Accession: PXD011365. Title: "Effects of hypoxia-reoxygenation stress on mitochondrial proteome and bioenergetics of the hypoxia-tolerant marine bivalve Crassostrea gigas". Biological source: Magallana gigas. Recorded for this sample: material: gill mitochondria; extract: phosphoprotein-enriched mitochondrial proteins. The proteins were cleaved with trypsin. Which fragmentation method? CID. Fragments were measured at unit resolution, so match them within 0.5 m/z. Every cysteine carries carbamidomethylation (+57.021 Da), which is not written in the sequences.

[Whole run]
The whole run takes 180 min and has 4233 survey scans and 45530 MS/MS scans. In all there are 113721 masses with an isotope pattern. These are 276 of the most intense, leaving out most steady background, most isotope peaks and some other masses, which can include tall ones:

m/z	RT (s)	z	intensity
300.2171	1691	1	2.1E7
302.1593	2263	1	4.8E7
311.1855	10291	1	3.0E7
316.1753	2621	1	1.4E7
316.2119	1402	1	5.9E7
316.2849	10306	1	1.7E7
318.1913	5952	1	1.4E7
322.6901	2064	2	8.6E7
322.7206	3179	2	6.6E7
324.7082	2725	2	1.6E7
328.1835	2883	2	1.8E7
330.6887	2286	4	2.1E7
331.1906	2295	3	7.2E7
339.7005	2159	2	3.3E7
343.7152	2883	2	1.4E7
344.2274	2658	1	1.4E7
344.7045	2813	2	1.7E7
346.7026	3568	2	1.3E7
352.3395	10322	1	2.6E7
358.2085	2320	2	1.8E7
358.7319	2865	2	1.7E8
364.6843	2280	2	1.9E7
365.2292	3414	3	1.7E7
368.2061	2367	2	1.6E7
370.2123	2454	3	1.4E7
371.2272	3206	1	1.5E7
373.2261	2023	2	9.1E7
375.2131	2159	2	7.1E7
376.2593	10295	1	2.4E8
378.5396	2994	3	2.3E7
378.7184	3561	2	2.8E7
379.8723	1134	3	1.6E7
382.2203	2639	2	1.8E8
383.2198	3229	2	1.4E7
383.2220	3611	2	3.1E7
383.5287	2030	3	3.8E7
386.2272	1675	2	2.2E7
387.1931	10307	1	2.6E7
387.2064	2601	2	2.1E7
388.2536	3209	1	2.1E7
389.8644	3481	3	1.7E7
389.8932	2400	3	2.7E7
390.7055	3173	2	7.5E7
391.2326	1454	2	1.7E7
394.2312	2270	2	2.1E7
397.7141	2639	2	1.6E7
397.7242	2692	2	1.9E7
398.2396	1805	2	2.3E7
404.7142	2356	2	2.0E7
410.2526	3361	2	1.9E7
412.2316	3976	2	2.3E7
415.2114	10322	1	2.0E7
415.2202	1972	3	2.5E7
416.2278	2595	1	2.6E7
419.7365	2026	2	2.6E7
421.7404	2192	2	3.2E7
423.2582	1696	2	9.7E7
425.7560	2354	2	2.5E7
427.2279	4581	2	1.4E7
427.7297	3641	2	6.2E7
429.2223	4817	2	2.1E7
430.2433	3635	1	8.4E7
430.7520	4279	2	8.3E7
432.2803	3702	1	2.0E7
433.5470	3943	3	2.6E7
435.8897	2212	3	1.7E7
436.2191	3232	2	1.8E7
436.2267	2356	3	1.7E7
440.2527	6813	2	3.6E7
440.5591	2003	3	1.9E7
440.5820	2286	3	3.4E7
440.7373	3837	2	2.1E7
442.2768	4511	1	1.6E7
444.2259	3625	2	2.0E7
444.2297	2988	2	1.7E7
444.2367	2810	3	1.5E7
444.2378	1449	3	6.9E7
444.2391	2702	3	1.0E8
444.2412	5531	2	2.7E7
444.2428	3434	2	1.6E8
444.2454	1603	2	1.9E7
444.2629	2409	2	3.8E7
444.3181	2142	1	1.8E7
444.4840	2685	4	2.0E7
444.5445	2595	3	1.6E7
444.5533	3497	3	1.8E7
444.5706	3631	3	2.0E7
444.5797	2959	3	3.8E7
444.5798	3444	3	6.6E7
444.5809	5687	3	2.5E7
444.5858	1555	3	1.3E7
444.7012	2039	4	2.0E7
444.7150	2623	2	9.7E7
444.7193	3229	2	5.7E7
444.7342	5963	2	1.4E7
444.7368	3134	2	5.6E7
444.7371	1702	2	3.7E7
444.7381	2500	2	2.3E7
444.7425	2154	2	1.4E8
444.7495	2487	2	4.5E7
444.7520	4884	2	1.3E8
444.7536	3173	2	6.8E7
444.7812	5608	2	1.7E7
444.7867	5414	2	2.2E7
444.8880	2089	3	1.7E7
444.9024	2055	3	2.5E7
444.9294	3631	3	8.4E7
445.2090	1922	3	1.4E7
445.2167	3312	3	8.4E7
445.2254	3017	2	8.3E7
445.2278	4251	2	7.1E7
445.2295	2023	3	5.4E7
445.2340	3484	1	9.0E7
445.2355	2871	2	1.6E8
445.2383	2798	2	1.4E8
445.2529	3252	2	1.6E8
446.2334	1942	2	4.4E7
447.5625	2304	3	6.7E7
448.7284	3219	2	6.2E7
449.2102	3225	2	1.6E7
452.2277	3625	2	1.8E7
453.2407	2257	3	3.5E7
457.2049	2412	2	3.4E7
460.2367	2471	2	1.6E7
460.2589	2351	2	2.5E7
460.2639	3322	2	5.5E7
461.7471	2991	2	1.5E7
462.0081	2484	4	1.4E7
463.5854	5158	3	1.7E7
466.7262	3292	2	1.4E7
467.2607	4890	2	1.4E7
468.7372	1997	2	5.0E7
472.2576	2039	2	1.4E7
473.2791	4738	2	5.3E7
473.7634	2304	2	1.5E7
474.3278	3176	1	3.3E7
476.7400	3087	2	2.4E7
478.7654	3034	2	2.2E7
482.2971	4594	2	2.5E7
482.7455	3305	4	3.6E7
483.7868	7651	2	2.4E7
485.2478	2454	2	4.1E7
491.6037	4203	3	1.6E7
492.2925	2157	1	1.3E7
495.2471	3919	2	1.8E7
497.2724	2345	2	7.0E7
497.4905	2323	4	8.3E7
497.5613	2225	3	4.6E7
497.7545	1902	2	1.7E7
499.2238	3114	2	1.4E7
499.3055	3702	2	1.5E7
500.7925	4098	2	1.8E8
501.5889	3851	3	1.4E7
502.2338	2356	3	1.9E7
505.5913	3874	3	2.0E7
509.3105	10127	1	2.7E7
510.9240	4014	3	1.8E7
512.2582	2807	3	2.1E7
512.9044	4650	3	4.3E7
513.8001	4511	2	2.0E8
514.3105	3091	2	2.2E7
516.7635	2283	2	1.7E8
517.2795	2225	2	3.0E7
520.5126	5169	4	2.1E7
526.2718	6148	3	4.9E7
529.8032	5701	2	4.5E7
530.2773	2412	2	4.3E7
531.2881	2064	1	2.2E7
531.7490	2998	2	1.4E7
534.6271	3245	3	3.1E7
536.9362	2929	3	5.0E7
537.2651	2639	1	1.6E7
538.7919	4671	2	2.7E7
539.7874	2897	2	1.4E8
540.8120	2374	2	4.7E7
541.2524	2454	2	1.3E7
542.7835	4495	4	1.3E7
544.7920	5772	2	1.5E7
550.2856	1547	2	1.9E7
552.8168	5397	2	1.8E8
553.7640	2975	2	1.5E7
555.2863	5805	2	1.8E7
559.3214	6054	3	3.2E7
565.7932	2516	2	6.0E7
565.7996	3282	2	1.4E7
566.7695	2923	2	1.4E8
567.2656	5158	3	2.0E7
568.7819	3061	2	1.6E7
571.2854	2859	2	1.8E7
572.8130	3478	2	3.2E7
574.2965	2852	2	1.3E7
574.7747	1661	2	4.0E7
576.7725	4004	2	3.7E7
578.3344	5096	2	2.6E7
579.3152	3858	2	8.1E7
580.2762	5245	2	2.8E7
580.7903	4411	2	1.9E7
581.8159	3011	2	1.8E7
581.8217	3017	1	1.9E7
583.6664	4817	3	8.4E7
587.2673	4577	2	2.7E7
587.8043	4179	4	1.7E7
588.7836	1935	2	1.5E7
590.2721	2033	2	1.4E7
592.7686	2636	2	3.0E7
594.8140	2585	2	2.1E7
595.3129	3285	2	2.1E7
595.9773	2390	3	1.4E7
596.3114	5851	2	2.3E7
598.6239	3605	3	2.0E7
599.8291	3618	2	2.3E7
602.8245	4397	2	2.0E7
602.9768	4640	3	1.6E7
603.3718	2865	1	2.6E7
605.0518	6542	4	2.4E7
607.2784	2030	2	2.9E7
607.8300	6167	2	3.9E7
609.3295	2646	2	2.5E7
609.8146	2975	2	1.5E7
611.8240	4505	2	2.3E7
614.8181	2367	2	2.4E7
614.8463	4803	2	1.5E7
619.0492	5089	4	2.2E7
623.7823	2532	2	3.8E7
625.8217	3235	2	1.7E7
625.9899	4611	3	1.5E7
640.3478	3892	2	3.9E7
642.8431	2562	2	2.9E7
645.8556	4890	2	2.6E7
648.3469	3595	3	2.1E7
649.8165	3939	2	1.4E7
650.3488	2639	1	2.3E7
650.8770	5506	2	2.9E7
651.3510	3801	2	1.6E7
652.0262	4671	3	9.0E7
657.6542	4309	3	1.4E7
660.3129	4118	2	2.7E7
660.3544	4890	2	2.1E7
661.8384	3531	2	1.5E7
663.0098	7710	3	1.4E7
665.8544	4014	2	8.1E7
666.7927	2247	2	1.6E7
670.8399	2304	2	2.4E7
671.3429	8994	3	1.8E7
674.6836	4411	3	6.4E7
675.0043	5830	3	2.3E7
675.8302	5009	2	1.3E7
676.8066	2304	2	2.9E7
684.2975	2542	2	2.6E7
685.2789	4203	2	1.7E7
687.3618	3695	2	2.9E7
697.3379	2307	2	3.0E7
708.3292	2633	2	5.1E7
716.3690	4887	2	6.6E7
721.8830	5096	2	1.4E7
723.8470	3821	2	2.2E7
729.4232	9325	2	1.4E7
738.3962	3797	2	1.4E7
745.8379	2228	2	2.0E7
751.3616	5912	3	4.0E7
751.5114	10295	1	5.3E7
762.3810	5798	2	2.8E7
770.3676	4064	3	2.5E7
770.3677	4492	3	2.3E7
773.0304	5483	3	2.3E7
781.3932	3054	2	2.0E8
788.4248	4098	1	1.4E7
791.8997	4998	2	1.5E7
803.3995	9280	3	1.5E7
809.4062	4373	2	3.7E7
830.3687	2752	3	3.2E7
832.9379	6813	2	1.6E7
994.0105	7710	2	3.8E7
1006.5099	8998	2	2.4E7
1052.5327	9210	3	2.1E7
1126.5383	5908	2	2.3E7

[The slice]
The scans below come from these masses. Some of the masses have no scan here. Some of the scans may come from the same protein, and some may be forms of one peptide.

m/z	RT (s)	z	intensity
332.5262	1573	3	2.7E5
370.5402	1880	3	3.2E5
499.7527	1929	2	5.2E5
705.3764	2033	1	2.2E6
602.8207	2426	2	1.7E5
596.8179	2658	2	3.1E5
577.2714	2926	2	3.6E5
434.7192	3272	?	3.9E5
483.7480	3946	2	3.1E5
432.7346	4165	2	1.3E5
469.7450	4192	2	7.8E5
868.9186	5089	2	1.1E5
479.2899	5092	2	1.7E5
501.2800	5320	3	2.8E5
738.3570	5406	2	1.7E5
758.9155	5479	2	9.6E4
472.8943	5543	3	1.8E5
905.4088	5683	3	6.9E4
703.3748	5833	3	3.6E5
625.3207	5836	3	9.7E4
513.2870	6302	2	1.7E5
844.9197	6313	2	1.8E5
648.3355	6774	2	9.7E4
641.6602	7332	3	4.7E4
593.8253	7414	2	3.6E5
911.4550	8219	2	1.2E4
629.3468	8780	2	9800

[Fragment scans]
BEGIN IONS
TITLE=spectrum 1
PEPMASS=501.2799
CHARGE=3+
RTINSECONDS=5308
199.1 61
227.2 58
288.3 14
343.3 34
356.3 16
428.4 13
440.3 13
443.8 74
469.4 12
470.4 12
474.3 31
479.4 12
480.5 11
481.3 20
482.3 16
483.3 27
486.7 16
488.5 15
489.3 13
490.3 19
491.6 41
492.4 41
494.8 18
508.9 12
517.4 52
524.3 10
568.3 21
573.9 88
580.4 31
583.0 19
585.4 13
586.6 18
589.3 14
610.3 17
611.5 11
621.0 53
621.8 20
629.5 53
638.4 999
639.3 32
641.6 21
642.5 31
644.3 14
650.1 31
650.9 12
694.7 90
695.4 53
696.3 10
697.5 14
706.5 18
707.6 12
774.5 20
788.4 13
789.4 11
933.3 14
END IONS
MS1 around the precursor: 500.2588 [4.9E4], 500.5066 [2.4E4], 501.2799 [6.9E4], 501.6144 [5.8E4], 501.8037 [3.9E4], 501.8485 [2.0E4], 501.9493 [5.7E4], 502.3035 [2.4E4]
Peaks accounted for:
343.3	y3 +PVK
443.8	y8++
517.4	y9++ +F
573.9	y10++ +I
638.4	y11++ +E
694.7	y12++ +L
227.2	b2 +LL
580.4	b10++
199.1	a2
Proposed peptide: LLEIFNKGEDPVK
Estimated confidence: very high
Other candidates: none found
Source protein: NCK-interacting protein with SH3 domain (CGI_10018668, K1QU17, Magallana gigas)

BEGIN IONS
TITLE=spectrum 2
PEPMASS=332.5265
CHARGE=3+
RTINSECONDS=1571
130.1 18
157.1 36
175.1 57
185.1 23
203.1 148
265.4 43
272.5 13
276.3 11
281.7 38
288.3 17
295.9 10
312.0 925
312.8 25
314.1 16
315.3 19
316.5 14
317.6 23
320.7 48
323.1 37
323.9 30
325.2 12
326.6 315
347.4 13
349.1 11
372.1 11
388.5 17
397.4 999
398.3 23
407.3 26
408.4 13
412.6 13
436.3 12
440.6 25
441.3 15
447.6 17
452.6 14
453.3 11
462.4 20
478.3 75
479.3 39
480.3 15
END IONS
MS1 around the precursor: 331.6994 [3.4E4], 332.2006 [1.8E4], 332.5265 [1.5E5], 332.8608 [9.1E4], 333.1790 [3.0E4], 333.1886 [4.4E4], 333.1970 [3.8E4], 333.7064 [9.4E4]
Peaks accounted for: none
Proposed peptide: unidentified

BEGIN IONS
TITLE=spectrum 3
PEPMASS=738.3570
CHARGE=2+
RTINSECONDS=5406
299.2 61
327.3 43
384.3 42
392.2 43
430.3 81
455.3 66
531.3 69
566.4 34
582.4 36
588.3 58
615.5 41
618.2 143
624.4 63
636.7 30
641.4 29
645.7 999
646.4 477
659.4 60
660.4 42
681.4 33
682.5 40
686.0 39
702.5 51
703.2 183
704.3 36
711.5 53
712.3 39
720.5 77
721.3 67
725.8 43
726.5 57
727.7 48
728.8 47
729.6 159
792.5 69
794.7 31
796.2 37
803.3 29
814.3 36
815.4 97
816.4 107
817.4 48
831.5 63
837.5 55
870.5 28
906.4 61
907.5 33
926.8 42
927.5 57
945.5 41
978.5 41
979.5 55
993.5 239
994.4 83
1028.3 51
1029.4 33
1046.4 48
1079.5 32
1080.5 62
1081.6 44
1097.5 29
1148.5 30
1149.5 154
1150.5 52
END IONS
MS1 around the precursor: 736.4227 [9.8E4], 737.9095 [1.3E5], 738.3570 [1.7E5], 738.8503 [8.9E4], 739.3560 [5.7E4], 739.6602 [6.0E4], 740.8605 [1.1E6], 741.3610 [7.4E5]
Peaks accounted for:
392.2	y3 +NMK
588.3	y5 +PV
645.7	y6 +G
792.5	y7 +F
906.4	y8 +N
993.5	y9 +S
1149.5	y11 +GV
327.3	b2 +YY
384.3	b3 +G
831.5	b7
814.3	b7-NH3
870.5	b8-H2O
299.2	a2
455.3	a4
729.6	parent-H2O++
907.5	y8 M+1
994.4	y9 M+1
1150.5	y11 M+1
Proposed peptide: YYGVSNFGPVNMK
Estimated confidence: high
Other candidates: none found
Source protein: NADP-dependent oxidoreductase domain-containing protein (CGI_10014226, K1QZX9, Magallana gigas)

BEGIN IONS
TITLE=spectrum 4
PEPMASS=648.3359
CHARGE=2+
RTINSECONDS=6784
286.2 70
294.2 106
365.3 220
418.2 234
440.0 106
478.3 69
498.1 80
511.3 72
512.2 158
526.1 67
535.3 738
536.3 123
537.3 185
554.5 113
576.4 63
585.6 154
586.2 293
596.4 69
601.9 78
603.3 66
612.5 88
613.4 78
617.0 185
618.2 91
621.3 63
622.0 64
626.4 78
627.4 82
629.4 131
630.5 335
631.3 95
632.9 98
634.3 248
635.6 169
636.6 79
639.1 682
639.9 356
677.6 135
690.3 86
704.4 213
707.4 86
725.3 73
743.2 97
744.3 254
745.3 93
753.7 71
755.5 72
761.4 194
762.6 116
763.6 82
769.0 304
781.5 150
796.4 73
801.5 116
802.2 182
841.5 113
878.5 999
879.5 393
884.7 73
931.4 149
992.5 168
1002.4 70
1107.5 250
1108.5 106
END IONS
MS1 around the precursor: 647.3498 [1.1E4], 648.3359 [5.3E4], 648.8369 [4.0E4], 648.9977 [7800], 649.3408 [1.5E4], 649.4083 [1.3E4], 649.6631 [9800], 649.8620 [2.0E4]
Peaks accounted for:
294.2	y2 +FK
365.3	y3 +A
478.3	y4 +L
535.3	y5 +G
634.3	y6 +V
781.5	y7 +F
878.5	y8 +P
440.0	y8++
992.5	y9 +N
1107.5	y10 +D
554.5	y10++
418.2	b4
761.4	b7 +PFV
931.4	b9 +GL
1002.4	b10 +A
286.2	b3-H2O
498.1	b5-NH3
744.3	b7-NH3
639.1	parent-H2O++
536.3	y5 M+1
745.3	b7-NH3 M+1
762.6	b7 M+1
879.5	y8 M+1
1108.5	y10 M+1
Proposed peptide: STDNPFVGLAFK
Estimated confidence: very high
Other candidates: none found
Source protein: Elongation factor G, mitochondrial (CGI_10010965, K1QST9, Magallana gigas)

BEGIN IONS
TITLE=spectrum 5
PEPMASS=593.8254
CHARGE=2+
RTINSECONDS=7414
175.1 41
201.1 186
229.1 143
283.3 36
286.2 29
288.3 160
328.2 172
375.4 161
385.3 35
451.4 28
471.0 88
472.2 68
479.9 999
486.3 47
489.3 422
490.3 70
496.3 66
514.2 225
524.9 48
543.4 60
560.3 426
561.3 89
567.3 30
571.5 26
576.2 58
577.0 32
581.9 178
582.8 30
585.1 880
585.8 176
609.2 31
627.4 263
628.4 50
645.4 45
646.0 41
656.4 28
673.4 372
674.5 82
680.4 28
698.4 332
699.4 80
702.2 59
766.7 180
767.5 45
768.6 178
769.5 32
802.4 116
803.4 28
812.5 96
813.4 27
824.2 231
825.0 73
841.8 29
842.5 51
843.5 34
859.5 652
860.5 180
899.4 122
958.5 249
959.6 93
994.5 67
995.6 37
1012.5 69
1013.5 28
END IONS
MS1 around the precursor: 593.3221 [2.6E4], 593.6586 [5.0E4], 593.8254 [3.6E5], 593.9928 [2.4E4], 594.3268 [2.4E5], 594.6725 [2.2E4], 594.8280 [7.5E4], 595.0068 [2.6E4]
Peaks accounted for:
175.1	y1 +R
288.3	y2 +I
375.4	y3 +S
489.3	y4 +N
560.3	y5 +A
673.4	y6 +L
802.4	y7 +E
859.5	y8 +G
958.5	y9 +V
479.9	y9++
229.1	b2 +DI
328.2	b3 +V
385.3	b4 +G
514.2	b5 +E
627.4	b6 +L
698.4	b7 +A
812.5	b8 +N
899.4	b9 +S
1012.5	b10 +I
543.4	y5-NH3
656.4	y6-NH3
842.5	y8-NH3
471.0	y9-H2O++
496.3	b5-H2O
609.2	b6-H2O
680.4	b7-H2O
994.5	b10-H2O
201.1	a2
585.1	parent-H2O++
490.3	y4 M+1
561.3	y5 M+1
628.4	b6 M+1
674.5	y6 M+1
699.4	b7 M+1
803.4	y7 M+1
813.4	b8 M+1
843.5	y8-NH3 M+1
860.5	y8 M+1
959.6	y9 M+1
1013.5	b10 M+1
Proposed peptide: DIVGELANSIR
Estimated confidence: very high
Other candidates: none found
Source protein: alpha-L-fucosidase (CGI_10025772, K1QC26, Magallana gigas)

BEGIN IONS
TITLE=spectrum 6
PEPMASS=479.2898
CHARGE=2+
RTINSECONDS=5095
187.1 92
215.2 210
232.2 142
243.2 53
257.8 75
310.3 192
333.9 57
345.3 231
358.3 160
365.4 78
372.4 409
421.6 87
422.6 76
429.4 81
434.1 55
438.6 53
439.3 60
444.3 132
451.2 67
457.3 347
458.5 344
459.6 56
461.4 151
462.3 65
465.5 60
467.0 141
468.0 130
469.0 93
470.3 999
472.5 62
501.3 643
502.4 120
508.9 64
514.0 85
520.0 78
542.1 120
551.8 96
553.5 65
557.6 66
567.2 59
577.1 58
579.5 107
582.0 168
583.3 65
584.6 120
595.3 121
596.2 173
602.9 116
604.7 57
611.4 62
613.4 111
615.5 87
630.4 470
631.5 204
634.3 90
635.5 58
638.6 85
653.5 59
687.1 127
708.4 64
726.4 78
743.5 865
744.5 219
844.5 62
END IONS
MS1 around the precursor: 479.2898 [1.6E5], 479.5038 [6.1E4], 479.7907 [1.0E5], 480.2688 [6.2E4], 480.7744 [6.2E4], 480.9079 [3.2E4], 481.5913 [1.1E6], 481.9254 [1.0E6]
Peaks accounted for:
232.2	y2 +GR
345.3	y3 +I
444.3	y4 +V
501.3	y5 +G
630.4	y6 +E
743.5	y7 +I
372.4	y7++
844.5	y8 +T
215.2	b2 +LT
457.3	b4 +IE
613.4	b6 +GV
310.3	b3-H2O
439.3	b4-H2O
595.3	b6-H2O
708.4	b7-H2O
187.1	a2
470.3	parent-H2O++
502.4	y5 M+1
631.5	y6 M+1
744.5	y7 M+1
Proposed peptide: LTIEGVIGR
Estimated confidence: very high
Other candidates: none found
Source protein: Uncharacterized protein (A0A8W8N5J1, Magallana gigas)

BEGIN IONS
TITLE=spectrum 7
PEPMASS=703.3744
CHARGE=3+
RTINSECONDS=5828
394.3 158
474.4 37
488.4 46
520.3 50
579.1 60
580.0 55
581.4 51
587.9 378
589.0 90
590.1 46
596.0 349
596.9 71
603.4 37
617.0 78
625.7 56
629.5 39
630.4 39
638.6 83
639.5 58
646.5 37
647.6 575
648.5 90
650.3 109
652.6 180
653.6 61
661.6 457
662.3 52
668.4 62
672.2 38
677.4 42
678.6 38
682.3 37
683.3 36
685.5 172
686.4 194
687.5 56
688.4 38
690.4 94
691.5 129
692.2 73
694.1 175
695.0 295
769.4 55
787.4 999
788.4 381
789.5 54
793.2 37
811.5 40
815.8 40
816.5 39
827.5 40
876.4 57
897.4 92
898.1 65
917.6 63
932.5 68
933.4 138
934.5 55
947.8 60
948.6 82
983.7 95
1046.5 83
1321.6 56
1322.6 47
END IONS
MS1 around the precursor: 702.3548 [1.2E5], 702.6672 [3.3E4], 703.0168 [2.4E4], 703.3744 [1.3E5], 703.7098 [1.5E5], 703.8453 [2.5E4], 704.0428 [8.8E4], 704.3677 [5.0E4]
Peaks accounted for:
488.4	y4
603.4	y5 +D
690.4	y6 +S
787.4	y7 +P
394.3	y7++
638.6	y11++
695.0	y12++ +L
897.4	y15++ +YQN
983.7	y17++ +AT
932.5	b9
1046.5	b10 +N
587.9	b11++ +K
1321.6	b12 +F
661.6	b12++
769.4	y7-H2O
652.6	b12-H2O++
788.4	y7 M+1
1322.6	b12 M+1
Proposed peptide: AAATYQNLVNKFPSDITVR
Estimated confidence: very high
Other candidates: none found
Source protein: Aspartyl/asparaginy/proline hydroxylase domain-containing protein (A0A8W8NGA4, Magallana gigas)

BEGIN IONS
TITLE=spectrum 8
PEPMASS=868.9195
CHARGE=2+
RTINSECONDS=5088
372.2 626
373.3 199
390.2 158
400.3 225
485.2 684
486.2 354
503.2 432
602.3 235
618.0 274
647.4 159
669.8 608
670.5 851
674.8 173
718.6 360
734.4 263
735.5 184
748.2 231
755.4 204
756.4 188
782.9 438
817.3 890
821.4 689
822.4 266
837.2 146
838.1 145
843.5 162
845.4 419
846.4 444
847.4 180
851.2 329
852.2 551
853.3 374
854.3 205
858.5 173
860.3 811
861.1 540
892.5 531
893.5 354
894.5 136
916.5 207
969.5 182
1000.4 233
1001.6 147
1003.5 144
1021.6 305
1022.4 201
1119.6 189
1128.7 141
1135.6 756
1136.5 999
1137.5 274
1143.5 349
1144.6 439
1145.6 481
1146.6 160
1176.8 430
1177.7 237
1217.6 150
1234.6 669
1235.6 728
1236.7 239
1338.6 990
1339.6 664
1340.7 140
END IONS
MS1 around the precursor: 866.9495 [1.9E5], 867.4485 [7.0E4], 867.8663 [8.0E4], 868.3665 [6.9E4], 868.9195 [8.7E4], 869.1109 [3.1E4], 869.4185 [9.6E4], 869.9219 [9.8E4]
Peaks accounted for:
372.2	y3 +KPK
647.4	y6 +TSS
734.4	y7 +S
821.4	y8 +S
892.5	y9 +A
1021.6	y10 +E
1135.6	y11 +N
1234.6	y12 +V
618.0	y12++
390.2	b3 +(+42.01)-MES
503.2	b4 +I
602.3	b5 +V
845.4	b7 +NE
916.5	b8 +A
1217.6	y12-NH3
485.2	b4-H2O
817.3	a7
1003.5	b9 or y10-H2O
373.3	y3 M+1
822.4	y8 M+1
893.5	y9 M+1
1022.4	y10 M+1
Proposed peptide: (+42.01)-MESIVNEASSTSSKPK
Estimated confidence: very high
Other candidates: none found
Source protein: Protein FAM173B (CGI_10003828, K1PRS4, Magallana gigas)

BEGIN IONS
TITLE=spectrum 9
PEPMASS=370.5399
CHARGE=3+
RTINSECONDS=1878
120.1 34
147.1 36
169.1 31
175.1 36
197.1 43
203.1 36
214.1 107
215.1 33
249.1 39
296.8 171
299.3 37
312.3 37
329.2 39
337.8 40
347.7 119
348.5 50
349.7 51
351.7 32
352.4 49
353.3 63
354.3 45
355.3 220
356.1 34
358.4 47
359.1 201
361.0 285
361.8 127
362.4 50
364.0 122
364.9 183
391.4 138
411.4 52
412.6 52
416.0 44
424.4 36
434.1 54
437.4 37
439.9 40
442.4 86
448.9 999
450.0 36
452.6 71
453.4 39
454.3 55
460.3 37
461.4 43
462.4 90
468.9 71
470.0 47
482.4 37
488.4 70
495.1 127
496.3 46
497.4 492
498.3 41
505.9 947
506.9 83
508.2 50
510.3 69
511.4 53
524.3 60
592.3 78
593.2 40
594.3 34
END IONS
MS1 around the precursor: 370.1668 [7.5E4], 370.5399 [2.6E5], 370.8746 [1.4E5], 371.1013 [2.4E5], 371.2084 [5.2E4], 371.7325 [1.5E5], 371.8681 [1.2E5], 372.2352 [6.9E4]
Peaks accounted for:
175.1	y1 +R
411.4	y3 +HV
510.3	y4 +V
347.7	y6++ +AI
391.4	y7++ +S
448.9	y8++ +D
505.9	y9++ +N
214.1	b2 +VN
329.2	b3 +D
364.9	parent-H2O+++
Proposed peptide: VNDSAIVHVR
Estimated confidence: very high
Other candidates: none found
Source protein: E3 ubiquitin-protein ligase HECTD1 (A0A8W8JDX3, Magallana gigas)

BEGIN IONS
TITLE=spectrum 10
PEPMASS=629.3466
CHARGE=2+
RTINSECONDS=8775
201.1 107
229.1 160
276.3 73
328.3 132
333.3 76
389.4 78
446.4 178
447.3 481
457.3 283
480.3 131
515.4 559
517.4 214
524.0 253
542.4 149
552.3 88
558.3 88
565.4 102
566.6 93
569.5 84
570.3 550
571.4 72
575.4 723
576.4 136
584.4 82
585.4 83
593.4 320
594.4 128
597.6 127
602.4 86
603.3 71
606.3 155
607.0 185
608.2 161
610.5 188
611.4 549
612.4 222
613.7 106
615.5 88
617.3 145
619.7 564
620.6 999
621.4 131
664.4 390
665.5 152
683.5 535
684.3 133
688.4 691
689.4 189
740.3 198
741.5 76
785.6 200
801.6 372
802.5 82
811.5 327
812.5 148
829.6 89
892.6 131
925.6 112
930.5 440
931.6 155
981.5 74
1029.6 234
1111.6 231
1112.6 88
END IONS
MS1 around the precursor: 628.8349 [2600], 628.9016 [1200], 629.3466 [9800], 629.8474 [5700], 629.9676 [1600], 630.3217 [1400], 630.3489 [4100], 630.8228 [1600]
Peaks accounted for:
333.3	y2 +WK
447.3	y3 +N
575.4	y4 +Q
688.4	y5 +L
801.6	y6 +I
930.5	y7 +E
1029.6	y8 +V
515.4	y8++
229.1	b2 +DI
328.3	b3 +V
457.3	b4 +E
570.3	b5 +I
683.5	b6 +L
811.5	b7 +Q
925.6	b8 +N
1111.6	b9 +W
558.3	y4-NH3
552.3	b5-H2O
201.1	a2
542.4	a5
620.6	parent-H2O++
571.4	b5 M+1
576.4	y4 M+1
684.3	b6 M+1
689.4	y5 M+1
802.5	y6 M+1
812.5	b7 M+1
931.6	y7 M+1
1112.6	b9 M+1
Proposed peptide: DIVEILQNWK
Estimated confidence: very high
Other candidates: none found
Source protein: rRNA methyltransferase 1, mitochondrial (A0A8W8JM06, Magallana gigas)

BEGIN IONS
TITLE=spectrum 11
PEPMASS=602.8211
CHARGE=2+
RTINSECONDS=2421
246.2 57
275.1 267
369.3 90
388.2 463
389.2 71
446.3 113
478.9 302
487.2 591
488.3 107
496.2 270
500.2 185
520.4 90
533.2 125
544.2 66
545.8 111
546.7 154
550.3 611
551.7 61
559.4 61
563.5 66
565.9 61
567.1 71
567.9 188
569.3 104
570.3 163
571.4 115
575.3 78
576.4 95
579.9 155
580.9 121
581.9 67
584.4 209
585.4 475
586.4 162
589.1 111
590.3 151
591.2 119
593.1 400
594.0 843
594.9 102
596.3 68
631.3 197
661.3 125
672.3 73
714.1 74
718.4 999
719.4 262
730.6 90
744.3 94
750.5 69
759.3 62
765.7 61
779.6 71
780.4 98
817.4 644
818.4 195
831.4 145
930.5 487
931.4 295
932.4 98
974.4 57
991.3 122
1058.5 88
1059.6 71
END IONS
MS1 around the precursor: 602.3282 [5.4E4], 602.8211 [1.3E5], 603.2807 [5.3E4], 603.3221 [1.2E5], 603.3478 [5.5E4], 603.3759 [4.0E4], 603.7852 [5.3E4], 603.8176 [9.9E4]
Peaks accounted for:
246.2	y2 +VK
446.3	y4 +TV
533.2	y5 +S
661.3	y6 +Q
718.4	y7 +G
817.4	y8 +V
930.5	y9 +L
545.8	y10++ +C
275.1	b2 +NC
388.2	b3 +L
487.2	b4 +V
544.2	b5 +G
672.3	b6 +Q
759.3	b7 +S
1058.5	b10 +TVV
594.0	parent-H2O++
389.2	b3 M+1
488.3	b4 M+1
719.4	y7 M+1
818.4	y8 M+1
931.4	y9 M+1
1059.6	b10 M+1
Proposed peptide: NCLVGQSTVVK
Estimated confidence: very high
Other candidates: none found
Source protein: non-specific protein-tyrosine kinase (CGI_10015507, K1QIS8, Magallana gigas)

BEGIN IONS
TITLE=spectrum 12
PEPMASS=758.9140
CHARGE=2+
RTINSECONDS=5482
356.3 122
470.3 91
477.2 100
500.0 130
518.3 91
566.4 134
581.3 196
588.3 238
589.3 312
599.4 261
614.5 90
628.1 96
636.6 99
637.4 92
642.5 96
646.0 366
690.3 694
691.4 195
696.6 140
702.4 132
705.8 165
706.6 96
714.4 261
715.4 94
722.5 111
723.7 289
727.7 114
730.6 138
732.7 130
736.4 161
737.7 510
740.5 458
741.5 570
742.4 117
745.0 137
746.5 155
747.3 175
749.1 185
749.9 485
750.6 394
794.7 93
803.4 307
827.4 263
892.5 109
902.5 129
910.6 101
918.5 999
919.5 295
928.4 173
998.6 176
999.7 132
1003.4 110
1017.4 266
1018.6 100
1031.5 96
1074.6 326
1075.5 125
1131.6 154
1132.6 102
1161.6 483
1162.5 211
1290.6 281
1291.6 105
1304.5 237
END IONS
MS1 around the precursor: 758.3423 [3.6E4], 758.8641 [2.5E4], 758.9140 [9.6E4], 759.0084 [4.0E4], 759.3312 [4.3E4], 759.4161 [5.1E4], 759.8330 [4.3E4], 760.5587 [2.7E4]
Peaks accounted for:
589.3	y5
690.3	y6 +T
803.4	y7 +I
918.5	y8 +D
1017.4	y9 +V
1074.6	y10 +G
1161.6	y11 +S
1290.6	y12 +E
646.0	y12++
702.4	y13++ +L
599.4	b6
714.4	b7 +D
827.4	b8 +I
928.4	b9 +T
581.3	b6-H2O or y11++
749.9	parent-H2O++
691.4	y6 M+1
715.4	b7 M+1
919.5	y8 M+1
1018.6	y9 M+1
1075.5	y10 M+1
1162.5	y11 M+1
1291.6	y12 M+1
Proposed peptide: LLESGVDITNTLNK
Estimated confidence: very high
Other candidates: none found
Source protein: Uncharacterized protein (A0A8W8JG01, Magallana gigas)

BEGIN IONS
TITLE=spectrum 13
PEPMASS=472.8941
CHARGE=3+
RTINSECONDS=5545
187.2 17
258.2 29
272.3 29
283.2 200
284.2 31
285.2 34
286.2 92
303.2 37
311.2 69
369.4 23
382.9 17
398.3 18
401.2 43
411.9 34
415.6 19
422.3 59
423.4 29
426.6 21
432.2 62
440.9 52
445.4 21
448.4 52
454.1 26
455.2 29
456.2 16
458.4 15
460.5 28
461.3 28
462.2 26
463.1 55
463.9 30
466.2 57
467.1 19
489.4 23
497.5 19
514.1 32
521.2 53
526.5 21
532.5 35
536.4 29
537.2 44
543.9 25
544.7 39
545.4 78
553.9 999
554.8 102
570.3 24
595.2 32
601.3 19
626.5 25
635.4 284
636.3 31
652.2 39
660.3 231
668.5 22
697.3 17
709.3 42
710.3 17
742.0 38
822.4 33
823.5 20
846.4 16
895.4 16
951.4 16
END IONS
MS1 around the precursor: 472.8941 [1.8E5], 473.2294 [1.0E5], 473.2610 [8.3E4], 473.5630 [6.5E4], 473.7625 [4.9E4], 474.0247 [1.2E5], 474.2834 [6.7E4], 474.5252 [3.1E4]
Peaks accounted for:
303.2	y2 +QR
466.2	y3 +Y
537.2	y4 +A
652.2	y5 +D
709.3	y6 +G
822.4	y7 +L
553.9	y9++ +FH
635.4	y10++ +Y
311.2	b2 +FY
595.2	b4 +FH
951.4	b8
285.2	y2-H2O
286.2	y2-NH3
283.2	a2
467.1	y3 M+1
710.3	y6 M+1
823.5	y7 M+1
Proposed peptide: FYFHLGDAYQR
Estimated confidence: very high
Other candidates: none found
Source protein: Aspartyl/asparaginy/proline hydroxylase domain-containing protein (A0A8W8NGA4, Magallana gigas)

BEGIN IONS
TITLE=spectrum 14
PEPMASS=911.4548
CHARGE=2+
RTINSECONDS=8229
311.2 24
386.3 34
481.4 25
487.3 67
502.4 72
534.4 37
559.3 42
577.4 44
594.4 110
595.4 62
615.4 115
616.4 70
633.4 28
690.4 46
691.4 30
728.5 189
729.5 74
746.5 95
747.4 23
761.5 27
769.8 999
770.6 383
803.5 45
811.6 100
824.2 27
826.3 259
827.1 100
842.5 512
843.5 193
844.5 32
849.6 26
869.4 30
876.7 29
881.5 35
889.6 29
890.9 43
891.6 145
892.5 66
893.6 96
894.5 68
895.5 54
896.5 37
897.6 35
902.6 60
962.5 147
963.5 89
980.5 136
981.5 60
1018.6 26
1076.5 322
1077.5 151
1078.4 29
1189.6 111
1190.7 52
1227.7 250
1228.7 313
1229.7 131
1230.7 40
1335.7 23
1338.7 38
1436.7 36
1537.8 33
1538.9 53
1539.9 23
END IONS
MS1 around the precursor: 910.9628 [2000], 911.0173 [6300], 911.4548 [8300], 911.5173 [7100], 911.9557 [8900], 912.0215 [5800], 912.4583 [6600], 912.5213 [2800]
Peaks accounted for:
386.3	y3 +PNR
487.3	y4 +T
842.5	y7 +PEE
1076.5	y9 +YA
1189.6	y10 +L
811.6	y14++
633.4	b6
746.5	b7 +L
980.5	b9 +YA
1335.7	b12 +PEE
1436.7	b13 +T
502.4	b5-H2O
615.4	b6-H2O
728.5	b7-H2O
891.6	b8-H2O
962.5	b9-H2O
881.5	a8
902.6	parent-H2O++
729.5	b7-H2O M+1
747.4	b7 M+1
843.5	y7 M+1
892.5	b8-H2O M+1
963.5	b9-H2O M+1
981.5	b9 M+1
1190.7	y10 M+1
Proposed peptide: SIFGDLLYAPEETPNR
Estimated confidence: very high
Other candidates: none found
Source protein: Phosphoinositide phospholipase C (A0A8W8NCW9, Magallana gigas)

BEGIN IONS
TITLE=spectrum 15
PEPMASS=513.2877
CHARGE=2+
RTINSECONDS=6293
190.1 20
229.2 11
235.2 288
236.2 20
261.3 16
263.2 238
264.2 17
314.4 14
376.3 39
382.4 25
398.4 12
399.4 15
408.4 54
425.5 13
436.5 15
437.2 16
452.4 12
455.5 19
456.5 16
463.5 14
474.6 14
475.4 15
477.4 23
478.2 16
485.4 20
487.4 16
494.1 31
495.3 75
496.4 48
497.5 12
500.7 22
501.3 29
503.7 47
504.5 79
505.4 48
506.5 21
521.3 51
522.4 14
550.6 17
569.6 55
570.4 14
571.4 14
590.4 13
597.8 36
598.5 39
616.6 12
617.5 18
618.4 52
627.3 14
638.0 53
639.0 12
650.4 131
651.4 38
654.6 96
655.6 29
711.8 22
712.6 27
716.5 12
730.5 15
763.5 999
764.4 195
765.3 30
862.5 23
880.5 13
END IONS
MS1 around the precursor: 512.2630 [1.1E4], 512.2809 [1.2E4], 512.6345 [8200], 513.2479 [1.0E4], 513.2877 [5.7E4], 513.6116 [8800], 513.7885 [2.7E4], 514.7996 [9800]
Peaks accounted for:
408.4	y3 +FNK
521.3	y4 +L
650.4	y5 +E
763.5	y6 +L
382.4	y6++
263.2	b2 +YV
376.3	b3 +L
618.4	b5 +EL
235.2	a2
477.4	a4
522.4	y4 M+1
651.4	y5 M+1
764.4	y6 M+1
Proposed peptide: YVLELFNK
Estimated confidence: very high
Other candidates: none found
Source protein: Phosphoinositide phospholipase C (A0A8W8NCW9, Magallana gigas)

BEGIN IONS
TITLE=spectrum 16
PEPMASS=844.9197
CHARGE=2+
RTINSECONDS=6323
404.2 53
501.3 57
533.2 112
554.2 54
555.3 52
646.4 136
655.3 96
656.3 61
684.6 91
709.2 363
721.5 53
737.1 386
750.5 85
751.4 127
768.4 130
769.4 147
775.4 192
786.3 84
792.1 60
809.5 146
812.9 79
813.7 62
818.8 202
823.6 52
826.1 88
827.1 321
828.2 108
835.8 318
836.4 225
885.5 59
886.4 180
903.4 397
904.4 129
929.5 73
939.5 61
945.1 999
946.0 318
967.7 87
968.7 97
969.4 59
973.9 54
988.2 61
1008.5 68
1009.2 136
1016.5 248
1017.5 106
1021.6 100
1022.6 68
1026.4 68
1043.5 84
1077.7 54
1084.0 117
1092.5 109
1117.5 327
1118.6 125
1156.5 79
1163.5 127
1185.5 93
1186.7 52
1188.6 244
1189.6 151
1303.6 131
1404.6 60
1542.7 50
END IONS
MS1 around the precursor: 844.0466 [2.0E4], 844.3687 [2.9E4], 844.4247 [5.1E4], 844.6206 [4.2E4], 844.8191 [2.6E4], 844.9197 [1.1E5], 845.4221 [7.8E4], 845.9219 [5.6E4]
Peaks accounted for:
404.2	y4
533.2	y5 +E
646.4	y6 +I
775.4	y7 +E
903.4	y8 +Q
1016.5	y9 +I
1117.5	y10 +T
1188.6	y11 +A
1303.6	y12 +D
1404.6	y13 +T
501.3	b5
786.3	b8 +ATI
1043.5	b10 +QE
1156.5	b11 +I
1542.7	b15
885.5	y8-H2O
886.4	y8-NH3
554.2	b6-H2O
655.3	b7-H2O
768.4	b8-H2O
769.4	b8-NH3
1026.4	b10-NH3
835.8	parent-H2O++
904.4	y8 M+1
1017.5	y9 M+1
1118.6	y10 M+1
1189.6	y11 M+1
Proposed peptide: LGNTDATIQEIEDAAK
Estimated confidence: very high
Other candidates: none found
Source protein: Multidrug resistance protein 1 (CGI_10017999, K1QDF1, Magallana gigas)

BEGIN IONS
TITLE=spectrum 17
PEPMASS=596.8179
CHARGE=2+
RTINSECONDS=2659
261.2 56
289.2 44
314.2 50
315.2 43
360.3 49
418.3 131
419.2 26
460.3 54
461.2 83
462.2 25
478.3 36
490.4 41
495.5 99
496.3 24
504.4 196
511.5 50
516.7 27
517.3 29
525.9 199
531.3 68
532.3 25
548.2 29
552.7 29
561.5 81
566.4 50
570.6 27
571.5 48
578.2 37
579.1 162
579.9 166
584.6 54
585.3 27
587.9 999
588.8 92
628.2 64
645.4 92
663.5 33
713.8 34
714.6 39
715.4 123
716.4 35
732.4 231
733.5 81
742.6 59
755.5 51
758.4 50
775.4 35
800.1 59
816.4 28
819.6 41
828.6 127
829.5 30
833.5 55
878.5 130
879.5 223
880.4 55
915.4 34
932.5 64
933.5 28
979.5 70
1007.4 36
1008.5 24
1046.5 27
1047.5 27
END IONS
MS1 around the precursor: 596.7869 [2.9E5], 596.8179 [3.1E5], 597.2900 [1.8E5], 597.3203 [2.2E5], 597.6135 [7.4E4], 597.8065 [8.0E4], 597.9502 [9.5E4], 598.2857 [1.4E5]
Compared with scan 7, the neutral mass is about 915.48 Da lighter. The peaks in common include scan 7's b9 and b10. Shifted by that mass, divided by the ion's charge: that scan's y17++ to 525.9 (y9++ here).
Peaks accounted for:
261.2	y2 +NK
360.3	y3 +V
715.4	y6 +QNL
878.5	y7 +Y
979.5	y8 +T
525.9	y9++ +A
561.5	y10++ +A
315.2	b4
478.3	b5 +Y
833.5	b8 +QNL
932.5	b9 +V
1046.5	b10 +N
460.3	b5-H2O
461.2	b5-NH3
816.4	b8-NH3
915.4	b9-NH3
587.9	parent-H2O++
462.2	b5-NH3 M+1
716.4	y6 M+1
933.5	b9 M+1
Proposed peptide: AAATYQNLVNK
Estimated confidence: very high
Other candidates: none found
Source protein: Aspartyl/asparaginy/proline hydroxylase domain-containing protein (A0A8W8NGA4, Magallana gigas)

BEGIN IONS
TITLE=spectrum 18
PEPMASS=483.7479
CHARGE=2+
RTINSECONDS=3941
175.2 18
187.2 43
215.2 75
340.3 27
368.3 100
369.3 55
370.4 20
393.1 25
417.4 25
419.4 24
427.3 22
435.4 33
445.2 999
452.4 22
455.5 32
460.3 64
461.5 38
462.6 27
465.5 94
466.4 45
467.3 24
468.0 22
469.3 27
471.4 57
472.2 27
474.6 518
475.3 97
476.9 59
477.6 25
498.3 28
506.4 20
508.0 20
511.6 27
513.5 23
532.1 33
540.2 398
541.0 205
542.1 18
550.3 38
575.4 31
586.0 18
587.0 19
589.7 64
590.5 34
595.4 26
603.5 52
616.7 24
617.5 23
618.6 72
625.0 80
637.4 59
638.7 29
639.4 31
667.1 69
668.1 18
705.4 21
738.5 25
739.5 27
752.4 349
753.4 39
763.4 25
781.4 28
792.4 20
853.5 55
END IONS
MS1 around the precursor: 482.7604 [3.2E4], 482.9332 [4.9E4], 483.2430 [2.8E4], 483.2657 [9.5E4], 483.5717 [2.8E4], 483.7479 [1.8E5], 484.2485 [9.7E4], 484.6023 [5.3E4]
Peaks accounted for:
175.2	y1 +R
435.4	y3 +FI
550.3	y4 +D
637.4	y5 +S
752.4	y6 +D
853.5	y7 +T
215.2	b2 +LT
792.4	b7
187.2	a2
474.6	parent-H2O++
753.4	y6 M+1
Proposed peptide: LTDSDFIR
Estimated confidence: very high
Other candidates: none found
Source protein: Peptidase M20 dimerisation domain-containing protein (A0A8W8M411, Magallana gigas)

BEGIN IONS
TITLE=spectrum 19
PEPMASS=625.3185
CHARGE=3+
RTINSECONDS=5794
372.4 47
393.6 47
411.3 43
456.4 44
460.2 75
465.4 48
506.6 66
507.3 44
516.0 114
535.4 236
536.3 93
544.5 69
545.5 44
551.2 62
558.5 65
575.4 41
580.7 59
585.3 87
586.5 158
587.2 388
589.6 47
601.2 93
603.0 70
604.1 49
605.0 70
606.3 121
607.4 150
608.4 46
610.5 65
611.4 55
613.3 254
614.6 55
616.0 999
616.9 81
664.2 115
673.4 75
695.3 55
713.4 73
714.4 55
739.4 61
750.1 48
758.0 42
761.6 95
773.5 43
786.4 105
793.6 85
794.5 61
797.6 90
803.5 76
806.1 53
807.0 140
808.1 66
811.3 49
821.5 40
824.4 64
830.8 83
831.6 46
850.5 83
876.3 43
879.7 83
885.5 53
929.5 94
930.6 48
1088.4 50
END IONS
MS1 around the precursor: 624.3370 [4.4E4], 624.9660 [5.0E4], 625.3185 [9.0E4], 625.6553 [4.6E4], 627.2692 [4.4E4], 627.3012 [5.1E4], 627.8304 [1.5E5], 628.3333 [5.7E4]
Peaks accounted for:
673.4	y5
786.4	y6 +I
885.5	y7 +V
824.4	y14++
456.4	b4
1088.4	b10
601.2	b11++ +I
850.5	b15++
535.4	y9-H2O++
Proposed peptide: LLNDSEDTTVIEQQLR
Estimated confidence: high
Other candidates: none found
Source protein: non-specific protein-tyrosine kinase (CGI_10019934, K1PKI5, Magallana gigas)

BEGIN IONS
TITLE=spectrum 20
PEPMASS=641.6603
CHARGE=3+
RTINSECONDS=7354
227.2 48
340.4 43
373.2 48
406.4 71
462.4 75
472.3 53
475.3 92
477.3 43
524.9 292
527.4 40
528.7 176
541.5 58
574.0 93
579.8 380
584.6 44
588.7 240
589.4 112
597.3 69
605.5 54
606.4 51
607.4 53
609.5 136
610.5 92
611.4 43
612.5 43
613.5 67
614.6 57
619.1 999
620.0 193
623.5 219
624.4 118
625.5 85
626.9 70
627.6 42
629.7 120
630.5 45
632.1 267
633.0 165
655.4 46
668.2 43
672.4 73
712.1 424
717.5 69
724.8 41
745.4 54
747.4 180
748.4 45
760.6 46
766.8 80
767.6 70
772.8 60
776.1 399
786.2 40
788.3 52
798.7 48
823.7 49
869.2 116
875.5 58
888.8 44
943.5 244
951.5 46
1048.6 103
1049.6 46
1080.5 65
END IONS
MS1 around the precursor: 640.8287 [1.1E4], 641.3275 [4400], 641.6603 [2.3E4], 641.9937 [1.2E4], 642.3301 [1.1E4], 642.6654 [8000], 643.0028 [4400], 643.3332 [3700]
Peaks accounted for:
475.3	y4
717.5	y6 +EI
788.3	y7 +A
951.5	y8 +Y
1048.6	y9 +P
524.9	y9++
712.1	y12++ +FVK
776.1	y13++ +Q
869.2	y14++ +W
579.8	y14+++
373.2	b3 +DAW
747.4	b6 +QFV
875.5	b7 +K
760.6	b13++
629.7	y11-H2O++
588.7	y10++ or y5
748.4	b6 M+1
1049.6	y9 M+1
Proposed peptide: DAWQFVKPYAEIAQEK
Estimated confidence: very high
Other candidates: none found
Source protein: Aspartyl/asparaginy/proline hydroxylase domain-containing protein (A0A8W8NGA4, Magallana gigas)

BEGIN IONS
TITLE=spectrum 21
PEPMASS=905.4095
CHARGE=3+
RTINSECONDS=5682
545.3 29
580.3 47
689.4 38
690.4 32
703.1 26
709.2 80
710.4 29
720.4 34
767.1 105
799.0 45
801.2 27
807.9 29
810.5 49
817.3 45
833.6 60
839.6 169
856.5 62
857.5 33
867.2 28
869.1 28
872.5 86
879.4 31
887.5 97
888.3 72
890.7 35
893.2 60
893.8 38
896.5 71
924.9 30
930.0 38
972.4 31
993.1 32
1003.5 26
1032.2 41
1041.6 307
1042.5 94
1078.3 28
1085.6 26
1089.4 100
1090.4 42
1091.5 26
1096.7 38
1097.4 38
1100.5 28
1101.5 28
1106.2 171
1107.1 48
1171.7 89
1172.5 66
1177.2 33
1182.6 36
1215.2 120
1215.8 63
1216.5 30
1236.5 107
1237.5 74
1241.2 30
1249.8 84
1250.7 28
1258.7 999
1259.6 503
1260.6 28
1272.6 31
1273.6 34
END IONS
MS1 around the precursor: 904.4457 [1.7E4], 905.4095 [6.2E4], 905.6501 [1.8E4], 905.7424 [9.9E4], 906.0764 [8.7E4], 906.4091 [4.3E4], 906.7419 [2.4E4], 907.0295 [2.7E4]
Peaks accounted for:
709.2	y6
856.5	y7 +F
1100.5	y9 +ED
1272.6	y11 +GD
767.1	y13++ +PY
1041.6	y18++
1106.2	y19++ +E
1171.7	y20++ +M
1215.2	y21++ +S
1258.7	y22++ +S
839.6	y22+++
1182.6	b11
872.5	b16++ or y23+++
1249.8	y22-H2O++ or y22-NH3++
710.4	y6 M+1
857.5	y7 M+1
Proposed peptide: VVSSMEPHPMSPYGDEDFGYQTIK
Estimated confidence: very high
Other candidates: none found
Source protein: Peptidase M20 dimerisation domain-containing protein (A0A8W8M411, Magallana gigas)

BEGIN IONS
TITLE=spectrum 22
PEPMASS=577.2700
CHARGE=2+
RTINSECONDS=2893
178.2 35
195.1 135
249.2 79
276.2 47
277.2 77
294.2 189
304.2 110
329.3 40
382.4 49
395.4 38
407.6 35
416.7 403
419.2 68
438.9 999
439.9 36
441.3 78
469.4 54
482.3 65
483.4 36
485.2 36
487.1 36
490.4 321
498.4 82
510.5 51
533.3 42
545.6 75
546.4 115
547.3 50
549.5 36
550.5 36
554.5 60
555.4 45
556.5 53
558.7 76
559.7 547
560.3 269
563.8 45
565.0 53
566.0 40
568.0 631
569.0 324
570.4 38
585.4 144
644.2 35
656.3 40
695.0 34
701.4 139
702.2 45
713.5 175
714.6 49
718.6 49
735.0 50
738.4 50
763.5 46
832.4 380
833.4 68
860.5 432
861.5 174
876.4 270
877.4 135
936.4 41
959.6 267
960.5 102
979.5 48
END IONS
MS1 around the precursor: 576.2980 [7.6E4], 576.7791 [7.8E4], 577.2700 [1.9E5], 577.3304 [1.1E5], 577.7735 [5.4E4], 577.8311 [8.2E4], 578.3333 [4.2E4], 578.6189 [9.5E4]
Peaks accounted for:
329.3	y3 +PGR
832.4	y8
416.7	y8++
490.4	y9++ +F
419.2	b4
738.4	b7 +STM
304.2	b3-H2O
294.2	a3
568.0	parent-H2O++
833.4	y8 M+1
Proposed peptide: SSFPSTMSPGR
Estimated confidence: very high
Other candidates: none found
Source protein: UspA domain-containing protein (A0A8W8M4A3, Magallana gigas)

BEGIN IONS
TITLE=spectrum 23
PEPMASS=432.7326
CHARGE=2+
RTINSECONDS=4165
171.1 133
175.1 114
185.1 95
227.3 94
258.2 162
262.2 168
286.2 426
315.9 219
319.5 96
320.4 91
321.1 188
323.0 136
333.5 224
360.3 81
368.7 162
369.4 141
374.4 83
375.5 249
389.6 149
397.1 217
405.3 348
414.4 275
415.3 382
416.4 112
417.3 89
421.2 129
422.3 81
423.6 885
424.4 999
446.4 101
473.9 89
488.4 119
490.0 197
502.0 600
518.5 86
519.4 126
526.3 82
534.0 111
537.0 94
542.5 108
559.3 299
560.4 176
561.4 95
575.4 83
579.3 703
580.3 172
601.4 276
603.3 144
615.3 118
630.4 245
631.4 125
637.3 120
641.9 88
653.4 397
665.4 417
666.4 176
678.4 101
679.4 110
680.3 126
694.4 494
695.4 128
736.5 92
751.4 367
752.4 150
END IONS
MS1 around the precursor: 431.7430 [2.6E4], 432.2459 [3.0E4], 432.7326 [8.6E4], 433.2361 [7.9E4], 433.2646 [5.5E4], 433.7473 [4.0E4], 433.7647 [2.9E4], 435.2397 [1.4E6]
Peaks accounted for:
175.1	y1 +R
262.2	y2 +S
579.3	y5 +FGL
694.4	y6 +D
751.4	y7 +G
171.1	b2 +LG
286.2	b3 +D
603.3	b6 +FGL
258.2	a3
423.6	parent-H2O++
580.3	y5 M+1
695.4	y6 M+1
752.4	y7 M+1
Proposed peptide: LGDFGLSR
Estimated confidence: moderate
Other candidates: none found
Source protein: non-specific protein-tyrosine kinase (CGI_10019934, K1PKI5, Magallana gigas), if the peptide is right

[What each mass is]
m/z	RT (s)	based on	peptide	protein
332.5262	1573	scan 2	unknown	-
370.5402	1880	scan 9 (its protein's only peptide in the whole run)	VNDSAIVHVR	E3 ubiquitin-protein ligase HECTD1 (A0A8W8JDX3) (rests on one peptide)
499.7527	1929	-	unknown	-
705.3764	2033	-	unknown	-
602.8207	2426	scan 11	NCLVGQSTVVK	non-specific protein-tyrosine kinase (K1QIS8)
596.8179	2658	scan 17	AAATYQNLVNK	Aspartyl/asparaginy/proline hydroxylase domain-containing protein (A0A8W8NGA4)
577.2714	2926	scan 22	SSFPSTMSPGR	UspA domain-containing protein (A0A8W8M4A3)
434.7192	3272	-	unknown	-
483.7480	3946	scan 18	LTDSDFIR	Peptidase M20 dimerisation domain-containing protein (A0A8W8M411)
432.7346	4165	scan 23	LGDFGLSR (uncertain)	non-specific protein-tyrosine kinase (K1PKI5), if the peptide is right
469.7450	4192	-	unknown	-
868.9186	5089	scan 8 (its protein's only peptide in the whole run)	(+42.01)-MESIVNEASSTSSKPK	Protein FAM173B (K1PRS4) (rests on one peptide)
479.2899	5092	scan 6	LTIEGVIGR	Uncharacterized protein (A0A8W8N5J1)
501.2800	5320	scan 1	LLEIFNKGEDPVK	NCK-interacting protein with SH3 domain (K1QU17)
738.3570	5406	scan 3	YYGVSNFGPVNMK	NADP-dependent oxidoreductase domain-containing protein (K1QZX9)
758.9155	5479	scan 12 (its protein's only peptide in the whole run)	LLESGVDITNTLNK	Uncharacterized protein (A0A8W8JG01) (rests on one peptide)
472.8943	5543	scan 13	FYFHLGDAYQR	Aspartyl/asparaginy/proline hydroxylase domain-containing protein (A0A8W8NGA4)
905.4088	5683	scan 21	VVSSMEPHPMSPYGDEDFGYQTIK	Peptidase M20 dimerisation domain-containing protein (A0A8W8M411)
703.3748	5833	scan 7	AAATYQNLVNKFPSDITVR	Aspartyl/asparaginy/proline hydroxylase domain-containing protein (A0A8W8NGA4)
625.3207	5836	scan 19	LLNDSEDTTVIEQQLR	non-specific protein-tyrosine kinase (K1PKI5)
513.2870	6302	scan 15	YVLELFNK	Phosphoinositide phospholipase C (A0A8W8NCW9)
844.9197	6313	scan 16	LGNTDATIQEIEDAAK	Multidrug resistance protein 1 (K1QDF1)
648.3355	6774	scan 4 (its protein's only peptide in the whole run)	STDNPFVGLAFK	Elongation factor G, mitochondrial (K1QST9) (rests on one peptide)
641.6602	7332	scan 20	DAWQFVKPYAEIAQEK	Aspartyl/asparaginy/proline hydroxylase domain-containing protein (A0A8W8NGA4)
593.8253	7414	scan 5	DIVGELANSIR	alpha-L-fucosidase (K1QC26)
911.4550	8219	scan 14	SIFGDLLYAPEETPNR	Phosphoinositide phospholipase C (A0A8W8NCW9)
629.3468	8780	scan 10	DIVEILQNWK	rRNA methyltransferase 1, mitochondrial (A0A8W8JM06)

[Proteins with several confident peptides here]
- Scans 7, 13, 17 and 20: 4 peptides of Aspartyl/asparaginy/proline hydroxylase domain-containing protein (A0A8W8NGA4, Magallana gigas). These scans cover residues 91-106, 267-285 and 356-366 of its 587 residues.
- Scans 14 and 15: 2 peptides of Phosphoinositide phospholipase C (A0A8W8NCW9, Magallana gigas). These scans cover residues 197-204 and 432-447 of its 762 residues.
- Scans 18 and 21: 2 peptides of Peptidase M20 dimerisation domain-containing protein (A0A8W8M411, Magallana gigas). These scans cover residues 39-46 and 392-415 of its 505 residues.